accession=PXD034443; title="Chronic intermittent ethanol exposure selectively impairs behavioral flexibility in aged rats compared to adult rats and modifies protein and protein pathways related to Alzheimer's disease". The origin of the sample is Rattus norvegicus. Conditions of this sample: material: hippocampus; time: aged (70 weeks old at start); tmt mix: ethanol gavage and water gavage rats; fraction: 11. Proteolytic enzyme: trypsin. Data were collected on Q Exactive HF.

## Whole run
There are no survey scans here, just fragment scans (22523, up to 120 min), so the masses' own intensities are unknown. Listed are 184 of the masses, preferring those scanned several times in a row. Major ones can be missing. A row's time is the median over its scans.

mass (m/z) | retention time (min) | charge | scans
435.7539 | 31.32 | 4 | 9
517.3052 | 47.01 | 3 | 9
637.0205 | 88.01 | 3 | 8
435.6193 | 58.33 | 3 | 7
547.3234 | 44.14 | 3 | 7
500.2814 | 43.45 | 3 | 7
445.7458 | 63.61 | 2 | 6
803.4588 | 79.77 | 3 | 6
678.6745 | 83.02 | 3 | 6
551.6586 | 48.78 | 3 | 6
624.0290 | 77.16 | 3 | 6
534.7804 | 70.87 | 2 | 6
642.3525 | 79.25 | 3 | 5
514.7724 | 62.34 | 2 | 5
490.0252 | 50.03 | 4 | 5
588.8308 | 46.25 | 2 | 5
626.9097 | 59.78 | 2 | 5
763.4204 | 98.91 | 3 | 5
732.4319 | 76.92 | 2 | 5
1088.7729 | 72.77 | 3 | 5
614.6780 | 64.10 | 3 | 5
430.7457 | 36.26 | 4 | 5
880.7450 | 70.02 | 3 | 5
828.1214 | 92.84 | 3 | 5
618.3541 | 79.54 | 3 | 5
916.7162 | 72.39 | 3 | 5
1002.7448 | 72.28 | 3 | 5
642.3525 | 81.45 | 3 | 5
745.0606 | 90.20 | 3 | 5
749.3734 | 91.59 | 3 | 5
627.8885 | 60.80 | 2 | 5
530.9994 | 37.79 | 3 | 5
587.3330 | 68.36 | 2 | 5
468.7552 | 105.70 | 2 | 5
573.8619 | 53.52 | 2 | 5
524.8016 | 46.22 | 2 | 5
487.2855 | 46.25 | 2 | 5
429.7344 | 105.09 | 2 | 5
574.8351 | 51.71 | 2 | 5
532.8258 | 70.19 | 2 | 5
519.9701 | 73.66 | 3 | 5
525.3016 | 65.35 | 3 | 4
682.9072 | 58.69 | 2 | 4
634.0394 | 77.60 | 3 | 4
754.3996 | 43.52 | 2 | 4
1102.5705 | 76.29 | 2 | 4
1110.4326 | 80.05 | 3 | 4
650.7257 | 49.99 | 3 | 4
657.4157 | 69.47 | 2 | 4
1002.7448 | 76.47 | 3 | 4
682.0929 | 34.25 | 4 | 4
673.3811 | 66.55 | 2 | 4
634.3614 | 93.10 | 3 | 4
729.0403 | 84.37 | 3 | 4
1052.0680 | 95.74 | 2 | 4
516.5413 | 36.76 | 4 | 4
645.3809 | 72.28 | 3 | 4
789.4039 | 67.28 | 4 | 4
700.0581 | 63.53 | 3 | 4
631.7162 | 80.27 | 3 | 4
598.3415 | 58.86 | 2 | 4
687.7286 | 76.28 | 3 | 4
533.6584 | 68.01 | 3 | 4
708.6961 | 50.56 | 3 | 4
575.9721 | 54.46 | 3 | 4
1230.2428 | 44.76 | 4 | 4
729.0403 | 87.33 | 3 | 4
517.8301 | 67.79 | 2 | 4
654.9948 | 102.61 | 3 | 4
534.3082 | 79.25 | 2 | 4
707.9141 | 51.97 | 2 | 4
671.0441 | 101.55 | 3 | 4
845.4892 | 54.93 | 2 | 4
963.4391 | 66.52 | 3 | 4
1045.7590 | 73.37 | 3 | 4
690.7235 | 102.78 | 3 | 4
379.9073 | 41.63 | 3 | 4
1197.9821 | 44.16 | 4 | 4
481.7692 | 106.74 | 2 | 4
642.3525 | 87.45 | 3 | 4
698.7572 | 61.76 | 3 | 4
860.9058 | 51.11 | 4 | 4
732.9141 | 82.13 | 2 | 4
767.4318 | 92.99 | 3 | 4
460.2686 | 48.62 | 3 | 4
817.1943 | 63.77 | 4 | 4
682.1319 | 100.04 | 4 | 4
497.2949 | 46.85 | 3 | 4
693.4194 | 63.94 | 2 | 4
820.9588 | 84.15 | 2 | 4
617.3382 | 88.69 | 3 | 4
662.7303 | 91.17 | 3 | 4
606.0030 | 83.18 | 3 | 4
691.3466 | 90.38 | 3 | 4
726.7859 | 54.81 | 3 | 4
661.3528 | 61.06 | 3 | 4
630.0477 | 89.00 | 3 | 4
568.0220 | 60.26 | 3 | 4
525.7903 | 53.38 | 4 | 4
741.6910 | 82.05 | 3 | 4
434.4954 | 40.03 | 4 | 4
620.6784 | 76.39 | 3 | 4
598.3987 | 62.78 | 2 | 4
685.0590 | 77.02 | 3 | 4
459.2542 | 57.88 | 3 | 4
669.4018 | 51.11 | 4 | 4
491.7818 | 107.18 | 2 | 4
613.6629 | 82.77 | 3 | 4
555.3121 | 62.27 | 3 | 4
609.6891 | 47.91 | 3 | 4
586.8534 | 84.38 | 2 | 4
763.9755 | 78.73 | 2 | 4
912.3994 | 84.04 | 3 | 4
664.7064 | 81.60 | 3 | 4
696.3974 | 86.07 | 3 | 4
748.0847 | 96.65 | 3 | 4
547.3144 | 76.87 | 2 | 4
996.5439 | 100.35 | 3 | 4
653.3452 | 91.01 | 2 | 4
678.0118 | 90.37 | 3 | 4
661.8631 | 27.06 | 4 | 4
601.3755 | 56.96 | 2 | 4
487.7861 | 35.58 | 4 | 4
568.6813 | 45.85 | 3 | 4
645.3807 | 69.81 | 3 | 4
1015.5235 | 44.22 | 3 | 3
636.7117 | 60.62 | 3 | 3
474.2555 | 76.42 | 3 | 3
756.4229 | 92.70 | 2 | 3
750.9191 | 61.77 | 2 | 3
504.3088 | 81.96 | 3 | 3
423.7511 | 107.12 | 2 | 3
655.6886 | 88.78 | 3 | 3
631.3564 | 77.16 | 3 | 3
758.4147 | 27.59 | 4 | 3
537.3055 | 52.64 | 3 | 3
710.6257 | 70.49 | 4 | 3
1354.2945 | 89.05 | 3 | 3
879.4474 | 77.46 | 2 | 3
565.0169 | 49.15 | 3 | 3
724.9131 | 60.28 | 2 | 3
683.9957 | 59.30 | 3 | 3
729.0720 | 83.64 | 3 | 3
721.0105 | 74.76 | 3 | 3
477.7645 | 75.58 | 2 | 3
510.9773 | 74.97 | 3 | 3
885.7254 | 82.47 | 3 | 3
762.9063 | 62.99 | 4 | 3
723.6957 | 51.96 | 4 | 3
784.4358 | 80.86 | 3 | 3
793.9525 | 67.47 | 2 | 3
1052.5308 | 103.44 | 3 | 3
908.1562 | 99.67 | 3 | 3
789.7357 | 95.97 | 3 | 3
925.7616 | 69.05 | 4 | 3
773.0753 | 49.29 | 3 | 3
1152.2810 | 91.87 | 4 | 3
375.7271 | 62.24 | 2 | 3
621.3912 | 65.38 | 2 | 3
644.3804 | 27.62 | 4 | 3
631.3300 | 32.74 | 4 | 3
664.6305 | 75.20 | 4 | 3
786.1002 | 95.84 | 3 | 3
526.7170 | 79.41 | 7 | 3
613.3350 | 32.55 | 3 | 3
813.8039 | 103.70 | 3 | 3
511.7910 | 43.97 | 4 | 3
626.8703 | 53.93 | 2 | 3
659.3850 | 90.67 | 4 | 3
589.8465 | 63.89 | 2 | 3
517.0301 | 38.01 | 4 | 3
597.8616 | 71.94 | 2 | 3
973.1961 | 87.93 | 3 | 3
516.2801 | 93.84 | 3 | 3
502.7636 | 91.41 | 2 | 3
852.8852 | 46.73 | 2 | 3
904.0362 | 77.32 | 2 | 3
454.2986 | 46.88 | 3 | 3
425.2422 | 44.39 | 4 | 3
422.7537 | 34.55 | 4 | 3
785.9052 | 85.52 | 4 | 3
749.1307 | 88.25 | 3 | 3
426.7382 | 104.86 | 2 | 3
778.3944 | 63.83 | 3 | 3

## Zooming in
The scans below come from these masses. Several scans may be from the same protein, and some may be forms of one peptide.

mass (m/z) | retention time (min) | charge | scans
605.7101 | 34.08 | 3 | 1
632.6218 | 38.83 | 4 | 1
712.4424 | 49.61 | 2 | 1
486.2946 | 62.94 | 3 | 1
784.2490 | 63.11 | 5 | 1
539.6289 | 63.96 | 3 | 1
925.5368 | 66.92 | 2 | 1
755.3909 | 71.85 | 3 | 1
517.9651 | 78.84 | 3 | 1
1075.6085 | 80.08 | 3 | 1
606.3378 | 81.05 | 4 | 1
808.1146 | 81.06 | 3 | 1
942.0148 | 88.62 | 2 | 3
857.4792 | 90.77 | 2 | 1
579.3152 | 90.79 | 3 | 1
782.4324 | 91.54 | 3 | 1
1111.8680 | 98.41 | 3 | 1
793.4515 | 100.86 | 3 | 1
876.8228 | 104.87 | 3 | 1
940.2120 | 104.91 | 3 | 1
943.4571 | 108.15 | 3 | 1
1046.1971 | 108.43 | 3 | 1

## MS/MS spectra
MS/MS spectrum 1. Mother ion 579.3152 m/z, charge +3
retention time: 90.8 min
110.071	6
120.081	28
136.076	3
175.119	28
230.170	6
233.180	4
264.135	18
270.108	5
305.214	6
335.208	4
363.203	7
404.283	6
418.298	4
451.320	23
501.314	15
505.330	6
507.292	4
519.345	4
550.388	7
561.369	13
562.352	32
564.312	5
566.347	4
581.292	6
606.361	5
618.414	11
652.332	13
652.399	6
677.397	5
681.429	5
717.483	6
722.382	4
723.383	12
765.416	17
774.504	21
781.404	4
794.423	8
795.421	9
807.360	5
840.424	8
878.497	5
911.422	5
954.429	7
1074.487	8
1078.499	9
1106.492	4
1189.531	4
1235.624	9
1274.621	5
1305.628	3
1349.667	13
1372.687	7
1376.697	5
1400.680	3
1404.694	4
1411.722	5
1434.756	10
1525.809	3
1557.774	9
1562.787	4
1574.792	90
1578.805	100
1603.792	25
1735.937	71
Matched peaks: y1 at 175.119 | y4 at 501.314 | b2 at 505.330 | b3 at 652.399 | b8 at 1235.624 | b9 at 1349.667 | y7-NH3 at 807.360 | y8-NH3 at 954.429 | parent at 1735.937 | imm(F) at 120.081 | intact tag at 305.214
Peptide candidates:
1) (tmtpro)-SLFIFGEDNIVR and a sodium ion in place of a proton (+21.982 Da), position not fixed by the fragments: 0.40

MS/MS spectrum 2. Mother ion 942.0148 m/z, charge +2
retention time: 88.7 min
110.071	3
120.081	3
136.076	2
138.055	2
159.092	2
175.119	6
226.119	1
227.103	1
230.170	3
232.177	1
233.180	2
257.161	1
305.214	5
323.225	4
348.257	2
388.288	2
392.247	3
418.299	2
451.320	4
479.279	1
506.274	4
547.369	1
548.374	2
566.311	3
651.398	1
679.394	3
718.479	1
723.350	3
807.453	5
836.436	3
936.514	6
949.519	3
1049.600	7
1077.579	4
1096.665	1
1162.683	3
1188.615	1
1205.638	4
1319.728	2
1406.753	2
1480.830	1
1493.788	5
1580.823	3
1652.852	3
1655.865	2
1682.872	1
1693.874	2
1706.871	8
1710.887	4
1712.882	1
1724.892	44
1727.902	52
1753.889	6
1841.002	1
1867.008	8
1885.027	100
Matched peaks: y1 at 175.119 | y4 at 506.274 | b1 at 392.247 | b2 at 479.279 | b3 at 566.311 | b4 at 679.394 | b5 at 807.453 | y2-NH3 at 257.161 | a4 at 651.398 | intact tag at 305.214
Peptide candidates:
1) (tmtpro)-SSSLQQLISETMVR: 0.90

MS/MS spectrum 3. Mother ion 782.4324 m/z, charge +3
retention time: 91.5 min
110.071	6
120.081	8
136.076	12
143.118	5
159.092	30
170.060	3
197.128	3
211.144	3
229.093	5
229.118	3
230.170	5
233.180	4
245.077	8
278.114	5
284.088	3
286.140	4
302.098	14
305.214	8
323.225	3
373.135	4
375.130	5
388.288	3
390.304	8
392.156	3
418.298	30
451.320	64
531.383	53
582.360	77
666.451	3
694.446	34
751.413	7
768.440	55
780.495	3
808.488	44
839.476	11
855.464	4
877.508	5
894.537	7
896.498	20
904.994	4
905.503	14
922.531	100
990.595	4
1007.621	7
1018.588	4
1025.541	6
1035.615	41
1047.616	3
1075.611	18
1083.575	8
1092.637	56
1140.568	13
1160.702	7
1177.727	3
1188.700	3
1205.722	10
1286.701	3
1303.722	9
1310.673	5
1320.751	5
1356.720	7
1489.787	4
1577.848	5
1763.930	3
Matched peaks: y1 at 451.320 | y2 at 582.360 | y3 at 768.440 | y4 at 839.476 | y5 at 896.498 | y6 at 1025.541 | y7 at 1140.568 | y9 at 1310.673 | b1 at 418.298 | b2 at 531.383 | b3 at 694.446 | b4 at 808.488 | b5 at 922.531 | b6 at 1035.615 | b7 at 1092.637 | b8 at 1205.722 | b9 at 1320.751 | b12 at 1577.848 | b13 at 1763.930 | y3-NH3 at 751.413 | b5-NH3 at 905.503 | b6-NH3 at 1018.588 | b7-NH3 at 1075.611 | b8-NH3 at 1188.700 | b9-NH3 at 1303.722 | b11-NH3 at 1489.787 | a1 at 390.304 | a3 at 666.451 | a4 at 780.495 | a5 at 894.537 | a6 at 1007.621 | a8 at 1177.727 | NN internal at 229.093 | ID internal at 229.118 | DE internal at 245.077 | YN internal at 278.114 | DEG-H2O internal at 284.088 | GID internal at 286.140 | DEG internal at 302.098 | DEGA internal at 373.135 | YNN internal at 392.156 | imm(Y) at 136.076 | imm(W) at 159.092 | intact tag at 305.214
Peptide candidates:
1) (tmtpro)-IIYNNLGIDEGAWMK(tmtpro): 0.99

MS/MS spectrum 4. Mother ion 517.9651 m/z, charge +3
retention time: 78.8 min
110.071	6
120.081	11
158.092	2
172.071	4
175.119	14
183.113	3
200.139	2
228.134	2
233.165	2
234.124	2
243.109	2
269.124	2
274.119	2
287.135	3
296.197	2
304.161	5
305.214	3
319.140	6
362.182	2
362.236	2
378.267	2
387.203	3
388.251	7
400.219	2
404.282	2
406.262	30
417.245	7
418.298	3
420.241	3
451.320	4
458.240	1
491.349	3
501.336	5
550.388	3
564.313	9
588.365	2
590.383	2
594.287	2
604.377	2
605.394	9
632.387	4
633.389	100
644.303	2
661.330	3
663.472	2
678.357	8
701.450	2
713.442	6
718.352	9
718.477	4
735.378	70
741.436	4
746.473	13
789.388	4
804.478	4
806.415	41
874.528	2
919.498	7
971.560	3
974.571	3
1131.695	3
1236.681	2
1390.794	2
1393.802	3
Matched peaks: y1 at 175.119 | y2 at 304.161 | y3 at 417.245 | y4 at 564.313 | y5 at 678.357 | y6 at 735.378 | y7 at 806.415 | y8 at 919.498 | b1 at 406.262 | b3 at 633.389 | b4 at 746.473 | b6 at 874.528 | y1-NH3 at 158.092 | y2-NH3 at 287.135 | y3-NH3 at 400.219 | y5-NH3 at 661.330 | y6-NH3 at 718.352 | y7-NH3 at 789.388 | b2-H2O at 501.336 | a1 at 378.267 | a2 at 491.349 | a3 at 605.394 | a4 at 718.477 | GN internal at 172.071 | LN-CO internal at 200.139 | LN internal at 228.134 | AGN internal at 243.109 | GNF internal at 319.140 | imm(F) at 120.081 | intact tag at 305.214
Peptide candidates:
1) (tmtpro)-TLNLAGNFLER: 0.99

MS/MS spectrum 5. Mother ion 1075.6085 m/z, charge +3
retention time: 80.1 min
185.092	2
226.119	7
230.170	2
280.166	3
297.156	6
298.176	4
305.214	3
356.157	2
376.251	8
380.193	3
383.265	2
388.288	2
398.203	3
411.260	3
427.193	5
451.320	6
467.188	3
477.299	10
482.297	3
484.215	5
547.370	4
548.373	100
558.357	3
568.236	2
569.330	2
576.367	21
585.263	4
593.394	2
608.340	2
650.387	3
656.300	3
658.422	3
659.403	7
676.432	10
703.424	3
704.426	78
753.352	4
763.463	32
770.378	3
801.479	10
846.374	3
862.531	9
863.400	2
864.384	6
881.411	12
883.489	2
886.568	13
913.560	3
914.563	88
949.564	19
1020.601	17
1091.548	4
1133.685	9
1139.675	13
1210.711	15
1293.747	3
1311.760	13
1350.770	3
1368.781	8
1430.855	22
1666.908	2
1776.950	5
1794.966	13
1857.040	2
Matched peaks: y1 at 451.320 | y2 at 548.373 | y3 at 676.432 | y4 at 763.463 | y5 at 862.531 | y6 at 949.564 | y7 at 1020.601 | y8 at 1133.685 | y11 at 1430.855 | y15 at 1857.040 | b1 at 376.251 | b2 at 477.299 | b3 at 576.367 | b4 at 704.426 | b5 at 801.479 | b6 at 914.563 | b8 at 1139.675 | b9 at 1210.711 | b10 at 1311.760 | b11 at 1368.781 | b14 at 1666.908 | b15 at 1794.966 | y3-H2O at 658.422 | y3-NH3 at 659.403 | b3-H2O at 558.357 | b10-H2O at 1293.747 | b11-H2O at 1350.770 | b15-H2O at 1776.950 | a6 at 886.568 | PS internal at 185.092 | QP internal at 226.119 | PSL-H2O internal at 280.166 | PQA internal at 297.156 | PSL internal at 298.176 | GPSN internal at 356.157 | PQAT internal at 398.203 | PSLL internal at 411.260 | PSNQ internal at 427.193 | PSLLA internal at 482.297 | PSLLAS internal at 569.330 | PLPQAT internal at 608.340 | intact tag at 305.214
Peptide candidates:
1) (tmtpro)-ATVQPLPQATGPSNQPSLLASVSQPK(tmtpro): 0.99

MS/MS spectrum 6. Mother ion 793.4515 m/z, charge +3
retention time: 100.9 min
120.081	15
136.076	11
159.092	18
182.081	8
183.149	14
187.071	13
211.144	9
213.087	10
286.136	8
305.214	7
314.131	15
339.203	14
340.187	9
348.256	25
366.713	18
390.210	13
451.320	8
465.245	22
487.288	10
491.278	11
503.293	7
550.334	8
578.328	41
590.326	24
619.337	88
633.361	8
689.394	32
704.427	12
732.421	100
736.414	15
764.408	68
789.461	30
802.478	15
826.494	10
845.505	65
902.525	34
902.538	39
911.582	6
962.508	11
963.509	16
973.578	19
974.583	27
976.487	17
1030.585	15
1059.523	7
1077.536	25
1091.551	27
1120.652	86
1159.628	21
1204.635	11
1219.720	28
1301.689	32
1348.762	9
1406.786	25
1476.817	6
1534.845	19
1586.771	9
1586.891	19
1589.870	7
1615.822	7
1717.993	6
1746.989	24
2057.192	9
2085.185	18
Matched peaks: y1 at 182.081 | y5 at 633.361 | y6 at 789.461 | y7 at 902.538 | y9 at 1120.652 | y10 at 1219.720 | y11 at 1348.762 | b2 at 491.278 | b3 at 619.337 | b4 at 732.421 | b5 at 845.505 | b6 at 902.525 | b8 at 1030.585 | b9 at 1159.628 | a4 at 704.427 | PL-CO internal at 183.149 | GE internal at 187.071 | PL internal at 211.144 | PLQ internal at 339.203 | imm(F) at 120.081 | imm(Y) at 136.076 | intact tag at 305.214
Peptide candidates:
1) (tmtpro)-GEQLLGAGEVFAIRPLQLY: 0.99

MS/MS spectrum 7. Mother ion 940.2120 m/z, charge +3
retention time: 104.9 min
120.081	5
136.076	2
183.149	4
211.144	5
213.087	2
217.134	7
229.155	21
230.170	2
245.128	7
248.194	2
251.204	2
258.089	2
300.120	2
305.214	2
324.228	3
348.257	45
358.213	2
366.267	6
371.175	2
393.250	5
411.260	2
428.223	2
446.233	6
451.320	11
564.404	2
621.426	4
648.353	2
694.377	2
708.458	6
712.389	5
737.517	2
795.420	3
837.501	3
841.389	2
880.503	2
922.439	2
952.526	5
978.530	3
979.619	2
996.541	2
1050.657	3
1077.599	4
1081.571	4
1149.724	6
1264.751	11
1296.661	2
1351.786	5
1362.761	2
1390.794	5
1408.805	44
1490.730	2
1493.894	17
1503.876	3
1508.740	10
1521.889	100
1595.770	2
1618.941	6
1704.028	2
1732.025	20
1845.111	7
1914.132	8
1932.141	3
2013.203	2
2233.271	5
Matched peaks: y2 at 229.155 | b1 at 737.517 | b4 at 979.619 | b5 at 1050.657 | b6 at 1149.724 | b7 at 1264.751 | b8 at 1351.786 | b9 at 1408.805 | b10 at 1521.889 | b11 at 1618.941 | b12 at 1732.025 | b13 at 1845.111 | b14 at 1932.141 | b17 at 2233.271 | y2-H2O at 211.144 | y3-H2O at 324.228 | b9-H2O at 1390.794 | b10-H2O at 1503.876 | b14-H2O at 1914.132 | b15-H2O at 2013.203 | a10 at 1493.894 | a12 at 1704.028 | DP internal at 213.087 | PF-CO internal at 217.134 | PF internal at 245.128 | SDP internal at 300.120 | PFI internal at 358.213 | PLLS internal at 411.260 | imm(F) at 120.081 | intact tag at 305.214
Peptide candidates:
1) (tmtpro)-K(tmtpro)GGQAVDSGIPLLSVSDPFIPL: 0.99

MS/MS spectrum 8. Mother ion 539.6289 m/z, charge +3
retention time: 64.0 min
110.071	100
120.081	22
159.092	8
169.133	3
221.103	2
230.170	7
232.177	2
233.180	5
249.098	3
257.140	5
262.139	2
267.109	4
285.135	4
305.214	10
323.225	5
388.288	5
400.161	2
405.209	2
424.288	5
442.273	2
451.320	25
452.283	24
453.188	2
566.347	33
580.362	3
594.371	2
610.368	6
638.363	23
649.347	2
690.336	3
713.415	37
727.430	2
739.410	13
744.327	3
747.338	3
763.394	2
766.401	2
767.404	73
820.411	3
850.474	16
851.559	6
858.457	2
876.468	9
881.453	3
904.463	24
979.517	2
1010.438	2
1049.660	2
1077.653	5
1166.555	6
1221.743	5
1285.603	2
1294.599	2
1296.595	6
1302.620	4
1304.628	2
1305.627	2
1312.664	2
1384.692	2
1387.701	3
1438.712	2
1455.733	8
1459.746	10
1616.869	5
Matched peaks: y1 at 451.320 | y2 at 566.347 | y3 at 713.415 | y4 at 850.474 | y5 at 979.517 | b1 at 452.283 | b2 at 638.363 | b3 at 767.404 | b4 at 904.463 | b6 at 1166.555 | a1 at 424.288 | a2 at 610.368 | a3 at 739.410 | a4 at 876.468 | parent at 1616.869 | EH-H2O internal at 249.098 | HF-CO internal at 257.140 | EH internal at 267.109 | HF internal at 285.135 | HFD internal at 400.161 | WEH internal at 453.188 | imm(H) at 110.071 | imm(F) at 120.081 | imm(W) at 159.092 | intact tag at 305.214
Peptide candidates:
1) (tmtpro)-FWEHFDK(tmtpro): 0.99

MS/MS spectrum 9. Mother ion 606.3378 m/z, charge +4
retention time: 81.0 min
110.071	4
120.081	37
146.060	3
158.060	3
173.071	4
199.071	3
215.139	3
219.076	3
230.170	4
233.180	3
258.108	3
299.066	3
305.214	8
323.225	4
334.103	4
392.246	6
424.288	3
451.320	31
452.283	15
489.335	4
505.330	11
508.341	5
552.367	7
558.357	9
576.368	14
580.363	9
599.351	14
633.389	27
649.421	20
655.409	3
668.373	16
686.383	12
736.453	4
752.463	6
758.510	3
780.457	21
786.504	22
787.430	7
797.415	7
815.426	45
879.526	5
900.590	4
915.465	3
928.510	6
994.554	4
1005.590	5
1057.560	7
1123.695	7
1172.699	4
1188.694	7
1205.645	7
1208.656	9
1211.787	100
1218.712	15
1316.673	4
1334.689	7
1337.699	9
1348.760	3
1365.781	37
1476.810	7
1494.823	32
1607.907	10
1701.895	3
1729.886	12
Matched peaks: y1 at 451.320 | y2 at 580.363 | y6 at 1005.590 | y8 at 1218.712 | y9 at 1365.781 | y10 at 1494.823 | y11 at 1607.907 | b1 at 452.283 | b2 at 599.351 | b3 at 686.383 | b4 at 815.426 | b5 at 928.510 | b6 at 1057.560 | b12 at 1729.886 | y9-NH3 at 1348.760 | y10-H2O at 1476.810 | b3-H2O at 668.373 | b4-H2O at 797.415 | a1 at 424.288 | a4 at 787.430 | a12 at 1701.895 | imm(F) at 120.081 | intact tag at 305.214
Peptide candidates:
1) (tmtpro)-FFSELEFGRPTNLEK(tmtpro): 0.99

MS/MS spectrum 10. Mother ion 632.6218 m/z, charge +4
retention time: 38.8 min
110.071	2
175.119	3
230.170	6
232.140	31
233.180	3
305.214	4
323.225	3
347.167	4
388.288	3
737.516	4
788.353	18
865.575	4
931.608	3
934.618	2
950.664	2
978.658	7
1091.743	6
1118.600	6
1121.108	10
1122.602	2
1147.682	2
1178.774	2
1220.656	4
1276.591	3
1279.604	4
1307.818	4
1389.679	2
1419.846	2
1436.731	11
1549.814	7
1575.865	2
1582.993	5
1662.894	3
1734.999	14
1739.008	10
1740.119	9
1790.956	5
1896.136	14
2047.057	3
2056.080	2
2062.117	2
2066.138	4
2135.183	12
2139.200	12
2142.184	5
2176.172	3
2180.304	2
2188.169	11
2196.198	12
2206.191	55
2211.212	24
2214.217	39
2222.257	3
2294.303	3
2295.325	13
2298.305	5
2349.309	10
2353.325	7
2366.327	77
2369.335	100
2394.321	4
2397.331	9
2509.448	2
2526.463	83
Matched peaks: y1 at 175.119 | y2 at 232.140 | y3 at 347.167 | y7 at 788.353 | y8 at 1220.656 | y10 at 1436.731 | y11 at 1549.814 | y12 at 1662.894 | y13 at 1790.956 | b1 at 737.516 | b2 at 865.575 | b3 at 978.658 | b4 at 1091.743 | b5 at 1178.774 | b6 at 1307.818 | b7 at 1740.119 | a3 at 950.664 | intact tag at 305.214
Peptide candidates:
1) (tmtpro)-K(tmtpro)QLISEK(tmtpro)PSQEDGR: 0.99

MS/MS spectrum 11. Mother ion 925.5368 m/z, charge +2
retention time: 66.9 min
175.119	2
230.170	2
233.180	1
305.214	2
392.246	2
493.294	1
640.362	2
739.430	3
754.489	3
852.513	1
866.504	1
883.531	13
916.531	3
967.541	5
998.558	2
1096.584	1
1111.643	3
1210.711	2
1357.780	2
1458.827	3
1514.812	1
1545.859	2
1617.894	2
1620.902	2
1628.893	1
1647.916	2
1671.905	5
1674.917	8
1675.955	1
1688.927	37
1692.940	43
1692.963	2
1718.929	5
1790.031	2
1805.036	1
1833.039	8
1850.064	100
Matched peaks: y1 at 175.119 | y3 at 754.489 | y4 at 883.531 | y5 at 998.558 | y6 at 1111.643 | y7 at 1210.711 | y8 at 1357.780 | y9 at 1458.827 | b1 at 392.246 | b2 at 493.294 | b3 at 640.362 | b4 at 739.430 | b5 at 852.513 | b6 at 967.541 | b7 at 1096.584 | b9 at 1675.955 | y4-NH3 at 866.504 | parent-H2O(2+) at 916.531 | parent at 1850.064 | intact tag at 305.214
Peptide candidates:
1) (tmtpro)-STFVLDEFK(tmtpro)R: 0.99

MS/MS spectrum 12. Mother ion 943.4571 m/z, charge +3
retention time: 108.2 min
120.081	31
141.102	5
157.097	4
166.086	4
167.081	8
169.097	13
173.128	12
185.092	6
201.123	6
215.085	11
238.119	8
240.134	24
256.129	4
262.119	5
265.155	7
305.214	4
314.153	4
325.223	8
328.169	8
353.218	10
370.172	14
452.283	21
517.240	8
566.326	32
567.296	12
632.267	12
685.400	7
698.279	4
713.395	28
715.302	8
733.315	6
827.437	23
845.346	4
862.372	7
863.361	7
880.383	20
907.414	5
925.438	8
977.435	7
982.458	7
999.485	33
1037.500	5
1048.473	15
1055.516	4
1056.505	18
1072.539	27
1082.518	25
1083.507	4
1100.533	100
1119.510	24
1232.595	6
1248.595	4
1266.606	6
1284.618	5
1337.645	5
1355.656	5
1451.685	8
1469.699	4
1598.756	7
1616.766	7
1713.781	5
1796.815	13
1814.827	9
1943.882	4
Matched peaks: y1 at 166.086 | y2 at 265.155 | b1 at 452.283 | b2 at 566.326 | b3 at 713.395 | b4 at 827.437 | b6 at 999.485 | b7 at 1100.533 | b9 at 1284.618 | b10 at 1355.656 | b11 at 1469.699 | b12 at 1616.766 | b5-NH3 at 925.438 | b6-NH3 at 982.458 | b7-H2O at 1082.518 | b7-NH3 at 1083.507 | b9-H2O at 1266.606 | b10-H2O at 1337.645 | b11-H2O at 1451.685 | b12-H2O at 1598.756 | b13-H2O at 1713.781 | b14-H2O at 1814.827 | a3 at 685.400 | a7 at 1072.539 | PA-CO internal at 141.102 | PS-CO internal at 157.097 | PS-H2O internal at 167.081 | PA internal at 169.097 | TV-CO internal at 173.128 | PS internal at 185.092 | TV internal at 201.123 | GTP-H2O internal at 238.119 | PAA internal at 240.134 | GTP internal at 256.129 | NF internal at 262.119 | PAAI internal at 353.218 | PSAN internal at 370.172 | PSANF internal at 517.240 | PSANFD internal at 632.267 | imm(F) at 120.081 | intact tag at 305.214
Peptide candidates:
1) (tmtpro)-FNFNDGTPSANFDTFPAAIMTVF: 0.99

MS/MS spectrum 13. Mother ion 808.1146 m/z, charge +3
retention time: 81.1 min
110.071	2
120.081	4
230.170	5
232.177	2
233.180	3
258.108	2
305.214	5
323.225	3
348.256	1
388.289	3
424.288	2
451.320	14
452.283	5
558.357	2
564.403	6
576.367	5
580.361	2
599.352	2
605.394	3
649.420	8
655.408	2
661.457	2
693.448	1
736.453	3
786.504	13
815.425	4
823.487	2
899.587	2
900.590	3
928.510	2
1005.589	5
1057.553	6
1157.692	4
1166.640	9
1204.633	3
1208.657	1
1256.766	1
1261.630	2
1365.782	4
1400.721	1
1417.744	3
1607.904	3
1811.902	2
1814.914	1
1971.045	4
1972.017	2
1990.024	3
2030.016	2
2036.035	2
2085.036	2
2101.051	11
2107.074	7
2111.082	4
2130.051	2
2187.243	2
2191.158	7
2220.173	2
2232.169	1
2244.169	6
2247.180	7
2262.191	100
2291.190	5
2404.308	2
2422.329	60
Same neutral mass as scan 9, at another charge and at about the same time. Shared peaks include scan 9's b4, b5, b6, y1, y2, y6, y9 and y11.
Matched peaks: y1 at 451.320 | y2 at 580.361 | y3 at 693.448 | y6 at 1005.589 | y9 at 1365.782 | y11 at 1607.904 | y14 at 1971.045 | b1 at 452.283 | b2 at 599.352 | b4 at 815.425 | b5 at 928.510 | b6 at 1057.553 | b9 at 1417.744 | b14 at 1972.017 | b9-NH3 at 1400.721 | a1 at 424.288 | parent at 2422.329 | imm(F) at 120.081 | intact tag at 305.214
Peptide candidates:
1) (tmtpro)-FFSELEFGRPTNLEK(tmtpro): 0.99

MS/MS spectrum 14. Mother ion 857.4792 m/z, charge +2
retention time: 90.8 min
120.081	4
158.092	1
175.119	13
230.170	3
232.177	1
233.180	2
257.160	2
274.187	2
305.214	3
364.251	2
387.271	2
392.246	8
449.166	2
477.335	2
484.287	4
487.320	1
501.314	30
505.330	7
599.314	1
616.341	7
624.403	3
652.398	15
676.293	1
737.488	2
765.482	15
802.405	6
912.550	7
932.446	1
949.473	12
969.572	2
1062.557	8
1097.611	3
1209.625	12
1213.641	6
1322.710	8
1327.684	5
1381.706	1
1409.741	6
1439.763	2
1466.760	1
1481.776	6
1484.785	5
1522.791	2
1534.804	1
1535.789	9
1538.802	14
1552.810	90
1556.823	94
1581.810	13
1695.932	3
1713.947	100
Matched peaks: y1 at 175.119 | y2 at 274.187 | y3 at 387.271 | y4 at 501.314 | y5 at 616.341 | y7 at 802.405 | y8 at 949.473 | y9 at 1062.557 | y10 at 1209.625 | y11 at 1322.710 | b1 at 392.246 | b2 at 505.330 | b3 at 652.398 | b4 at 765.482 | b5 at 912.550 | b6 at 969.572 | b8 at 1213.641 | b9 at 1327.684 | y1-NH3 at 158.092 | y2-NH3 at 257.160 | y4-NH3 at 484.287 | y5-NH3 at 599.314 | y8-NH3 at 932.446 | b2-H2O at 487.320 | a1 at 364.251 | a2 at 477.335 | a3 at 624.403 | a4 at 737.488 | parent at 1713.947 | FGED internal at 449.166 | imm(F) at 120.081 | intact tag at 305.214
Peptide candidates:
1) (tmtpro)-SLFIFGEDNIVR: 0.99

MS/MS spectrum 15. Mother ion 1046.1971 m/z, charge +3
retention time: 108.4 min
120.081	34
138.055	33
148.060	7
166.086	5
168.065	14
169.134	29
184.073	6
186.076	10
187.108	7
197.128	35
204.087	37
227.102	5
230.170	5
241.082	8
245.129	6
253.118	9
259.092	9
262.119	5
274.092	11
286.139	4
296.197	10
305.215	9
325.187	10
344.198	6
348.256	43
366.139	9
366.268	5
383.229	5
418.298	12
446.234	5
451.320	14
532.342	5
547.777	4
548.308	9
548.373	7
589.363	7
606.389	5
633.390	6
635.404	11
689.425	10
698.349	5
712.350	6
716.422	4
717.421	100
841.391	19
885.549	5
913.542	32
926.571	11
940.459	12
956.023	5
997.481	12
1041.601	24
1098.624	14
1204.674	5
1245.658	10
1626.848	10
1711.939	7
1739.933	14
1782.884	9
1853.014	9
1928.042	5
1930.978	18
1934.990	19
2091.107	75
Matched peaks: y1 at 166.086 | y2 at 253.118 | y5 at 548.308 | b1 at 418.298 | b2 at 532.342 | b3 at 589.363 | b4 at 717.421 | b6 at 913.542 | b7 at 1041.601 | b8 at 1098.624 | b9 at 1245.658 | b13 at 1782.884 | a4 at 689.425 | a6 at 885.549 | IDG internal at 286.139 | PVV internal at 296.197 | QPV internal at 325.187 | FPV internal at 344.198 | PVVS internal at 383.229 | imm(F) at 120.081 | intact tag at 305.215
Peptide candidates:
1) (tmtpro)-INGQPVQGM(ox)FENFNIDGLFFPVVSF: 0.99

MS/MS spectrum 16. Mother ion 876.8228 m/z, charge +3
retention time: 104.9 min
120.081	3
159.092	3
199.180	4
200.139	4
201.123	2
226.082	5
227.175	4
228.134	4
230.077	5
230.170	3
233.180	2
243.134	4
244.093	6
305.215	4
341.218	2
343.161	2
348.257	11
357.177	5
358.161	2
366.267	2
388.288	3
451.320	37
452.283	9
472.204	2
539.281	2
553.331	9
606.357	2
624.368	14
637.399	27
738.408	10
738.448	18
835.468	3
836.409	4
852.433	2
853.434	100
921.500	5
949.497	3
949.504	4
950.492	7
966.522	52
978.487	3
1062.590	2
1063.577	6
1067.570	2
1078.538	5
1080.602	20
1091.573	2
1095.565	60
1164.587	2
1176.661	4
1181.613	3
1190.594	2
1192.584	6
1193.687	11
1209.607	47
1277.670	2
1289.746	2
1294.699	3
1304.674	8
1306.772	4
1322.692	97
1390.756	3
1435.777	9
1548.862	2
Matched peaks: y1 at 451.320 | y2 at 637.399 | y3 at 738.448 | y6 at 1080.602 | y7 at 1193.687 | y8 at 1306.772 | b1 at 452.283 | b2 at 553.331 | b3 at 624.368 | b4 at 738.408 | b5 at 853.434 | b6 at 966.522 | b7 at 1095.565 | b8 at 1209.607 | b9 at 1322.692 | b10 at 1435.777 | b11 at 1548.862 | y4-H2O at 835.468 | y5-H2O at 949.504 | y5-NH3 at 950.492 | y6-H2O at 1062.590 | y6-NH3 at 1063.577 | y7-NH3 at 1176.661 | y8-NH3 at 1289.746 | b3-H2O at 606.357 | b5-NH3 at 836.409 | b6-NH3 at 949.497 | b7-NH3 at 1078.538 | b8-NH3 at 1192.584 | b9-H2O at 1304.674 | a7 at 1067.570 | a8 at 1181.613 | a9 at 1294.699 | LL-CO internal at 199.180 | NL-CO internal at 200.139 | EN-H2O internal at 226.082 | LL internal at 227.175 | NL internal at 228.134 | ND internal at 230.077 | LE internal at 243.134 | EN internal at 244.093 | NLL internal at 341.218 | NDL internal at 343.161 | LEN internal at 357.177 | DLE internal at 358.161 | NDLE internal at 472.204 | imm(F) at 120.081 | imm(W) at 159.092 | intact tag at 305.215
Peptide candidates:
1) (tmtpro)-FTANDLENLLLLNDTWK(tmtpro): 0.99

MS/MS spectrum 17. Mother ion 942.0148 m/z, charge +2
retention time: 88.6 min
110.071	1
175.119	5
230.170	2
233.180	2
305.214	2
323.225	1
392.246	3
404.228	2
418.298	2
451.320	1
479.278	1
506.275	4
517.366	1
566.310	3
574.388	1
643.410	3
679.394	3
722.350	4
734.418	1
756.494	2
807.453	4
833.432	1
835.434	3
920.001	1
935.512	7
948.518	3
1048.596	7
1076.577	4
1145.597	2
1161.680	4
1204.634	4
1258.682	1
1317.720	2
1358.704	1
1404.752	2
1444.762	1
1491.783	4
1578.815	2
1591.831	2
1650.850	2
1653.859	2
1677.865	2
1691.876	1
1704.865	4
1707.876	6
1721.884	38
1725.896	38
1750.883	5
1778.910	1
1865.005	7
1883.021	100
The same precursor as scan 2 and at about the same time. Recurring here: that scan's b1, b2, b3, b4, b5, y1 and y4.
Matched peaks: y1 at 175.119 | y4 at 506.275 | y6 at 722.350 | y7 at 835.434 | y8 at 948.518 | y9 at 1076.577 | y10 at 1204.634 | y11 at 1317.720 | y12 at 1404.752 | y13 at 1491.783 | b1 at 392.246 | b2 at 479.278 | b3 at 566.310 | b4 at 679.394 | b5 at 807.453 | b6 at 935.512 | b7 at 1048.596 | b8 at 1161.680 | b12-H2O at 1591.831 | b13-NH3 at 1691.876 | parent at 1883.021 | intact tag at 305.214
Peptide candidates:
1) (tmtpro)-SSSLQQLISETMVR: 0.99

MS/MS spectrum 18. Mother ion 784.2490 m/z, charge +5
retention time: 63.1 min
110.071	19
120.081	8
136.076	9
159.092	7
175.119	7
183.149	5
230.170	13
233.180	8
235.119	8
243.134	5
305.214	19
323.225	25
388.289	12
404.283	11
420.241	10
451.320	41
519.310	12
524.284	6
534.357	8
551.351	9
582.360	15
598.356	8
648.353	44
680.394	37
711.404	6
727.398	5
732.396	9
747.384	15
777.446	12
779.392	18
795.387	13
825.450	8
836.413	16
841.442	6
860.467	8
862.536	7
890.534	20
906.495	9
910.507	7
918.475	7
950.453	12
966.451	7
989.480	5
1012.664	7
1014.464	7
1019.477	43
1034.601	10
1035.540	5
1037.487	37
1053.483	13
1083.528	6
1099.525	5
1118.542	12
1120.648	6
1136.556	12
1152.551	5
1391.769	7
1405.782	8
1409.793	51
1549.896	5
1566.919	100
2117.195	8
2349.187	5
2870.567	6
Matched peaks: y1 at 451.320 | y3 at 1012.664 | b1 at 404.283 | b2 at 551.351 | b3 at 680.394 | b4 at 777.446 | b5 at 890.534 | a5 at 862.536 | imm(H) at 110.071 | imm(F) at 120.081 | imm(Y) at 136.076 | intact tag at 305.214
Peptide candidates:
1) (tmtpro)-VFEPLPHENK(tmtpro)PLTLSSYQTDK(tmtpro)EK(tmtpro): 0.90

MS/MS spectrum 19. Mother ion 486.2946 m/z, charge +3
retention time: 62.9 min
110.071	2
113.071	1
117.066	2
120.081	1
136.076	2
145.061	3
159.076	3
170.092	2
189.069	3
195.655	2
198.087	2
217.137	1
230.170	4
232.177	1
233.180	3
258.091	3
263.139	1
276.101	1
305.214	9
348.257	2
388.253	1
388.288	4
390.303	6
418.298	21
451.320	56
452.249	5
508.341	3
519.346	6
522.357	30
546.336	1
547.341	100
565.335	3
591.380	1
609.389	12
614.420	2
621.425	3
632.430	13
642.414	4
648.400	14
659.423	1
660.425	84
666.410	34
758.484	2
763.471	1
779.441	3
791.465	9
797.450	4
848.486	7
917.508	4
Matched peaks: y1 at 451.320 | y2 at 522.357 | y3 at 609.389 | y4 at 666.410 | y5 at 797.450 | b1 at 418.298 | b2 at 547.341 | b3 at 660.425 | b4 at 791.465 | b5 at 848.486 | y3-H2O at 591.380 | y4-H2O at 648.400 | y5-H2O at 779.441 | b3-H2O at 642.414 | b6-H2O at 917.508 | a1 at 390.303 | a2 at 519.346 | a3 at 632.430 | a4 at 763.471 | GS-CO internal at 117.066 | GS internal at 145.061 | SA internal at 159.076 | MG internal at 189.069 | MGS-H2O internal at 258.091 | MGS internal at 276.101 | intact tag at 305.214
Peptide candidates:
1) (tmtpro)-IEIMGSAK(tmtpro): 0.99

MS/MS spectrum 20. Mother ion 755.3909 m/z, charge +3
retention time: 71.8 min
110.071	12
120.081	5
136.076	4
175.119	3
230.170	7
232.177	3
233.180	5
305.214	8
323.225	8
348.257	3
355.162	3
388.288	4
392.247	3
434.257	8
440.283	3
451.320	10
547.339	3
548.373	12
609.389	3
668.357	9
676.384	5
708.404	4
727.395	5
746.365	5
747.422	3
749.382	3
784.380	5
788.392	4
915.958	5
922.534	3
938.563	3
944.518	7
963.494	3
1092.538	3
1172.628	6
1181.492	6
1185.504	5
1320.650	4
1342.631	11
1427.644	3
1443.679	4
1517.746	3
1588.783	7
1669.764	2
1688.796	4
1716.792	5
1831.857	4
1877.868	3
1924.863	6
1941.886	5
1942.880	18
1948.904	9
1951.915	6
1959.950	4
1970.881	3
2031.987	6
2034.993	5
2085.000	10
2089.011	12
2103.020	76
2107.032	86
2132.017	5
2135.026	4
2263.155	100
Matched peaks: y1 at 451.320 | y2 at 548.373 | y3 at 708.404 | y5 at 922.534 | y7 at 1172.628 | y10 at 1517.746 | y11 at 1588.783 | y13(2+) at 915.958 | b1 at 434.257 | b2 at 547.339 | b3 at 676.384 | b4 at 747.422 | b6 at 963.494 | b7 at 1092.538 | b9 at 1342.631 | b10 at 1443.679 | b12 at 1716.792 | a12 at 1688.796 | parent-H2O(3+) at 749.382 | intact tag at 305.214
Peptide candidates:
1) (tmtpro)-ELEASEELDTIC(cam)PK(tmtpro) with a sodium ion in place of a proton (+21.982 Da) (unlocalised): 0.90

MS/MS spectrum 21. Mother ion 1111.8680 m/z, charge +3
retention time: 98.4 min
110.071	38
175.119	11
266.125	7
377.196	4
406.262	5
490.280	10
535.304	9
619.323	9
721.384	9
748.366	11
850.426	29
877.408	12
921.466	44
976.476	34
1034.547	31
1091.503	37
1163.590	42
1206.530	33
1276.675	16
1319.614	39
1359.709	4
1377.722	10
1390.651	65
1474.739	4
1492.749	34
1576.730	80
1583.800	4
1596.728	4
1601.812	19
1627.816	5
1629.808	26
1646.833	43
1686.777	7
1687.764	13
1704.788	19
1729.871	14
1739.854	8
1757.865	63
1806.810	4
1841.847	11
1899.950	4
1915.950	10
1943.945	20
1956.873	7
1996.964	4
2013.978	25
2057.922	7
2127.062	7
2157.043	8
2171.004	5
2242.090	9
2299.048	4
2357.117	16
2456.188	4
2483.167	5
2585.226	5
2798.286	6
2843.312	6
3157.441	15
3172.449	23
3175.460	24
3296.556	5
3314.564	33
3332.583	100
Matched peaks: y1 at 175.119 | y3 at 377.196 | y4 at 490.280 | y5 at 619.323 | y6 at 748.366 | y7 at 877.408 | y8 at 976.476 | y9 at 1091.503 | y10 at 1206.530 | y11 at 1319.614 | y12 at 1390.651 | y13 at 1576.730 | y14 at 1704.788 | y15 at 1841.847 | y16 at 1956.873 | y17 at 2057.922 | y18 at 2171.004 | b1 at 406.262 | b2 at 535.304 | b3 at 721.384 | b4 at 850.426 | b5 at 921.466 | b6 at 1034.547 | b7 at 1163.590 | b8 at 1276.675 | b9 at 1377.722 | b10 at 1492.749 | b11 at 1629.808 | b12 at 1757.865 | b13 at 1943.945 | y14-H2O at 1686.777 | y14-NH3 at 1687.764 | b9-H2O at 1359.709 | b10-H2O at 1474.739 | b12-H2O at 1739.854 | b14-H2O at 1996.964 | a11 at 1601.812 | a12 at 1729.871 | a13 at 1915.950 | HQ internal at 266.125 | imm(H) at 110.071
Peptide candidates:
1) (tmtpro)-TEWEALELTDHQWALDDVEEELMAR: 0.99

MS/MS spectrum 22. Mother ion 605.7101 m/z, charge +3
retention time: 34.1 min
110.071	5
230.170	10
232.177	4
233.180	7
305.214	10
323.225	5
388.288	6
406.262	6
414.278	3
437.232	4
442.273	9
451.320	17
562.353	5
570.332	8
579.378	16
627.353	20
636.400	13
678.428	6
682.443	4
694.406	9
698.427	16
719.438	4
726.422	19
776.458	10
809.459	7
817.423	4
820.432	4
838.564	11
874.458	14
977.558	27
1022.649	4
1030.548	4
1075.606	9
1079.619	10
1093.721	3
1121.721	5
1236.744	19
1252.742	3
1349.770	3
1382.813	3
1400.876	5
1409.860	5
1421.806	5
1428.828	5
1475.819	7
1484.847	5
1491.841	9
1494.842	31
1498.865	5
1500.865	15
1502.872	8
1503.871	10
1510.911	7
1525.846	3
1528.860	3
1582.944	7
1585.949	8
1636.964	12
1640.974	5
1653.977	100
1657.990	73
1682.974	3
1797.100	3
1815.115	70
Matched peaks: y1 at 451.320 | y2 at 579.378 | y3 at 694.406 | y6 at 977.558 | y7 at 1409.860 | b1 at 406.262 | b2 at 838.564 | b4 at 1022.649 | b5 at 1121.721 | b6 at 1236.744 | y2-NH3 at 562.353 | a5 at 1093.721 | parent at 1815.115 | intact tag at 305.214
Peptide candidates:
1) (tmtpro)-TK(tmtpro)PSVDQK(tmtpro): 0.99

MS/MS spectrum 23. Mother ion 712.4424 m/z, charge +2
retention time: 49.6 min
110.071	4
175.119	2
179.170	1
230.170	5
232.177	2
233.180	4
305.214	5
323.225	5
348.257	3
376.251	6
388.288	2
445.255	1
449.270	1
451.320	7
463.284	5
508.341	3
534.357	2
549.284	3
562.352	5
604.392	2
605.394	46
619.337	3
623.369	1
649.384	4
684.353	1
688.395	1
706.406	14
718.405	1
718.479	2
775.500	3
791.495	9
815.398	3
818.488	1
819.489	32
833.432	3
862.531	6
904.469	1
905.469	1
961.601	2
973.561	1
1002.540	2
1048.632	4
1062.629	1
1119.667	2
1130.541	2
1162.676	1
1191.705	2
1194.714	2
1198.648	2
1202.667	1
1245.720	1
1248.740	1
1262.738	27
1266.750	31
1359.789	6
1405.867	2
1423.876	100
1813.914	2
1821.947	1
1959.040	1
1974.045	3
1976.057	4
Matched peaks: y1 at 451.320 | y2 at 508.341 | y3 at 605.394 | y4 at 718.479 | y5 at 775.500 | y6 at 862.531 | y7 at 961.601 | y8 at 1048.632 | b1 at 376.251 | b2 at 463.284 | b3 at 562.352 | b4 at 649.384 | b5 at 706.406 | b6 at 819.489 | b8 at 973.561 | b5-H2O at 688.395 | a1 at 348.257 | a3 at 534.357 | a6 at 791.495 | parent at 1423.876 | intact tag at 305.214
Peptide candidates:
1) (tmtpro)-ASVSGIPGK(tmtpro): 0.99
Apparently also in the isolation window: (tmtpro)-EANVDAVDTVGC(cam)TALHR, 3+, precursor 711.36. Ions: y1 at 175.119 | b3 at 619.337 | b4 at 718.405 | b5 at 833.432 | b6 at 904.469

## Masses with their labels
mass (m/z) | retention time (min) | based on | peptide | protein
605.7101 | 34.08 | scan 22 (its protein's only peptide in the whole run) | (tmtpro)-TK(tmtpro)PSVDQK(tmtpro) | Unc80 (rests on one peptide)
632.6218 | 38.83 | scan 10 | (tmtpro)-K(tmtpro)QLISEK(tmtpro)PSQEDGR | Camlg
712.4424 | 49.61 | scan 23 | (tmtpro)-ASVSGIPGK(tmtpro) | Zc3hav1
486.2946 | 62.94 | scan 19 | (tmtpro)-IEIMGSAK(tmtpro) | Ryr2
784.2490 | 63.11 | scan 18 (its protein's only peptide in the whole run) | (tmtpro)-VFEPLPHENK(tmtpro)PLTLSSYQTDK(tmtpro)EK(tmtpro) | Cstb (rests on one peptide)
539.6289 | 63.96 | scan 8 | (tmtpro)-FWEHFDK(tmtpro) | Eef1g
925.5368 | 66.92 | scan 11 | (tmtpro)-STFVLDEFK(tmtpro)R | Eef1g
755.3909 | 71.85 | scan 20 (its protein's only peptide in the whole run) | (tmtpro)-ELEASEELDTIC(cam)PK(tmtpro) with a sodium ion in place of a proton (+21.982 Da) (unlocalised) | Glrx3 (rests on one peptide)
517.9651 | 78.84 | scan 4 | (tmtpro)-TLNLAGNFLER | Nisch
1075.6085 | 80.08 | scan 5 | (tmtpro)-ATVQPLPQATGPSNQPSLLASVSQPK(tmtpro) | Aak1
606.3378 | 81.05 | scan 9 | (tmtpro)-FFSELEFGRPTNLEK(tmtpro) | a variant or close relative of Sorbs1
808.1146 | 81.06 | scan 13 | (tmtpro)-FFSELEFGRPTNLEK(tmtpro) | a variant or close relative of Sorbs1
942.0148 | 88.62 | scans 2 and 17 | (tmtpro)-SSSLQQLISETMVR | Ryr2
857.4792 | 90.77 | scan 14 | (tmtpro)-SLFIFGEDNIVR | Cacna1e
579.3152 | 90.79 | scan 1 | (tmtpro)-SLFIFGEDNIVR and a sodium ion in place of a proton (+21.982 Da), position not fixed by the fragments (only a guess) | Cacna1e, if the peptide is right
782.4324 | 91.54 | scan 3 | (tmtpro)-IIYNNLGIDEGAWMK(tmtpro) | Ryr2
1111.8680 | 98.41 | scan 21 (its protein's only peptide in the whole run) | (tmtpro)-TEWEALELTDHQWALDDVEEELMAR | Emc3 (rests on one peptide)
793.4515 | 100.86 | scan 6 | (tmtpro)-GEQLLGAGEVFAIRPLQLY | Nisch
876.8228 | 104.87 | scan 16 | (tmtpro)-FTANDLENLLLLNDTWK(tmtpro) | Zc3hav1
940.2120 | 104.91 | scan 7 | (tmtpro)-K(tmtpro)GGQAVDSGIPLLSVSDPFIPL | Aak1
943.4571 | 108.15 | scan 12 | (tmtpro)-FNFNDGTPSANFDTFPAAIMTVF | Cacna1e
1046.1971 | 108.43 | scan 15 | (tmtpro)-INGQPVQGM(ox)FENFNIDGLFFPVVSF | Ryr2

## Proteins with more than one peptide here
- Scans 2, 3, 15, 17 and 19: 4 peptides of Ryanodine receptor 2 (Ryr2, B0LPN4). These scans cover residues 763-787, 2047-2060, 3275-3289 and 4124-4131 of its 4955 residues.
- Scans 4 and 6: 2 peptides of Nischarin (Nisch, Q4G017). These scans cover residues 138-156 and 360-370 of its 1502 residues.
- Scans 5 and 7: 2 peptides of AP2-associated protein kinase 1 (Aak1, P0C1X8). These scans cover residues 393-418 and 762-783 of its 962 residues.
- Scans 8 and 11: 2 peptides of Elongation factor 1-gamma (Eef1g, Q68FR6). These scans cover residues 286-295 and 310-316 of its 437 residues.
- Scans 12 and 14: 2 peptides of Voltage-dependent R-type calcium channel subunit alpha-1E (Cacna1e, Q07652). These scans cover residues 19-30 and 580-602 of its 2222 residues. Scan 1 may belong here too.
- Scans 16 and 23: 2 peptides of Zinc finger CCCH-type antiviral protein 1 (Zc3hav1, Q8K3Y6). These scans cover residues 397-405 and 407-423 of its 776 residues.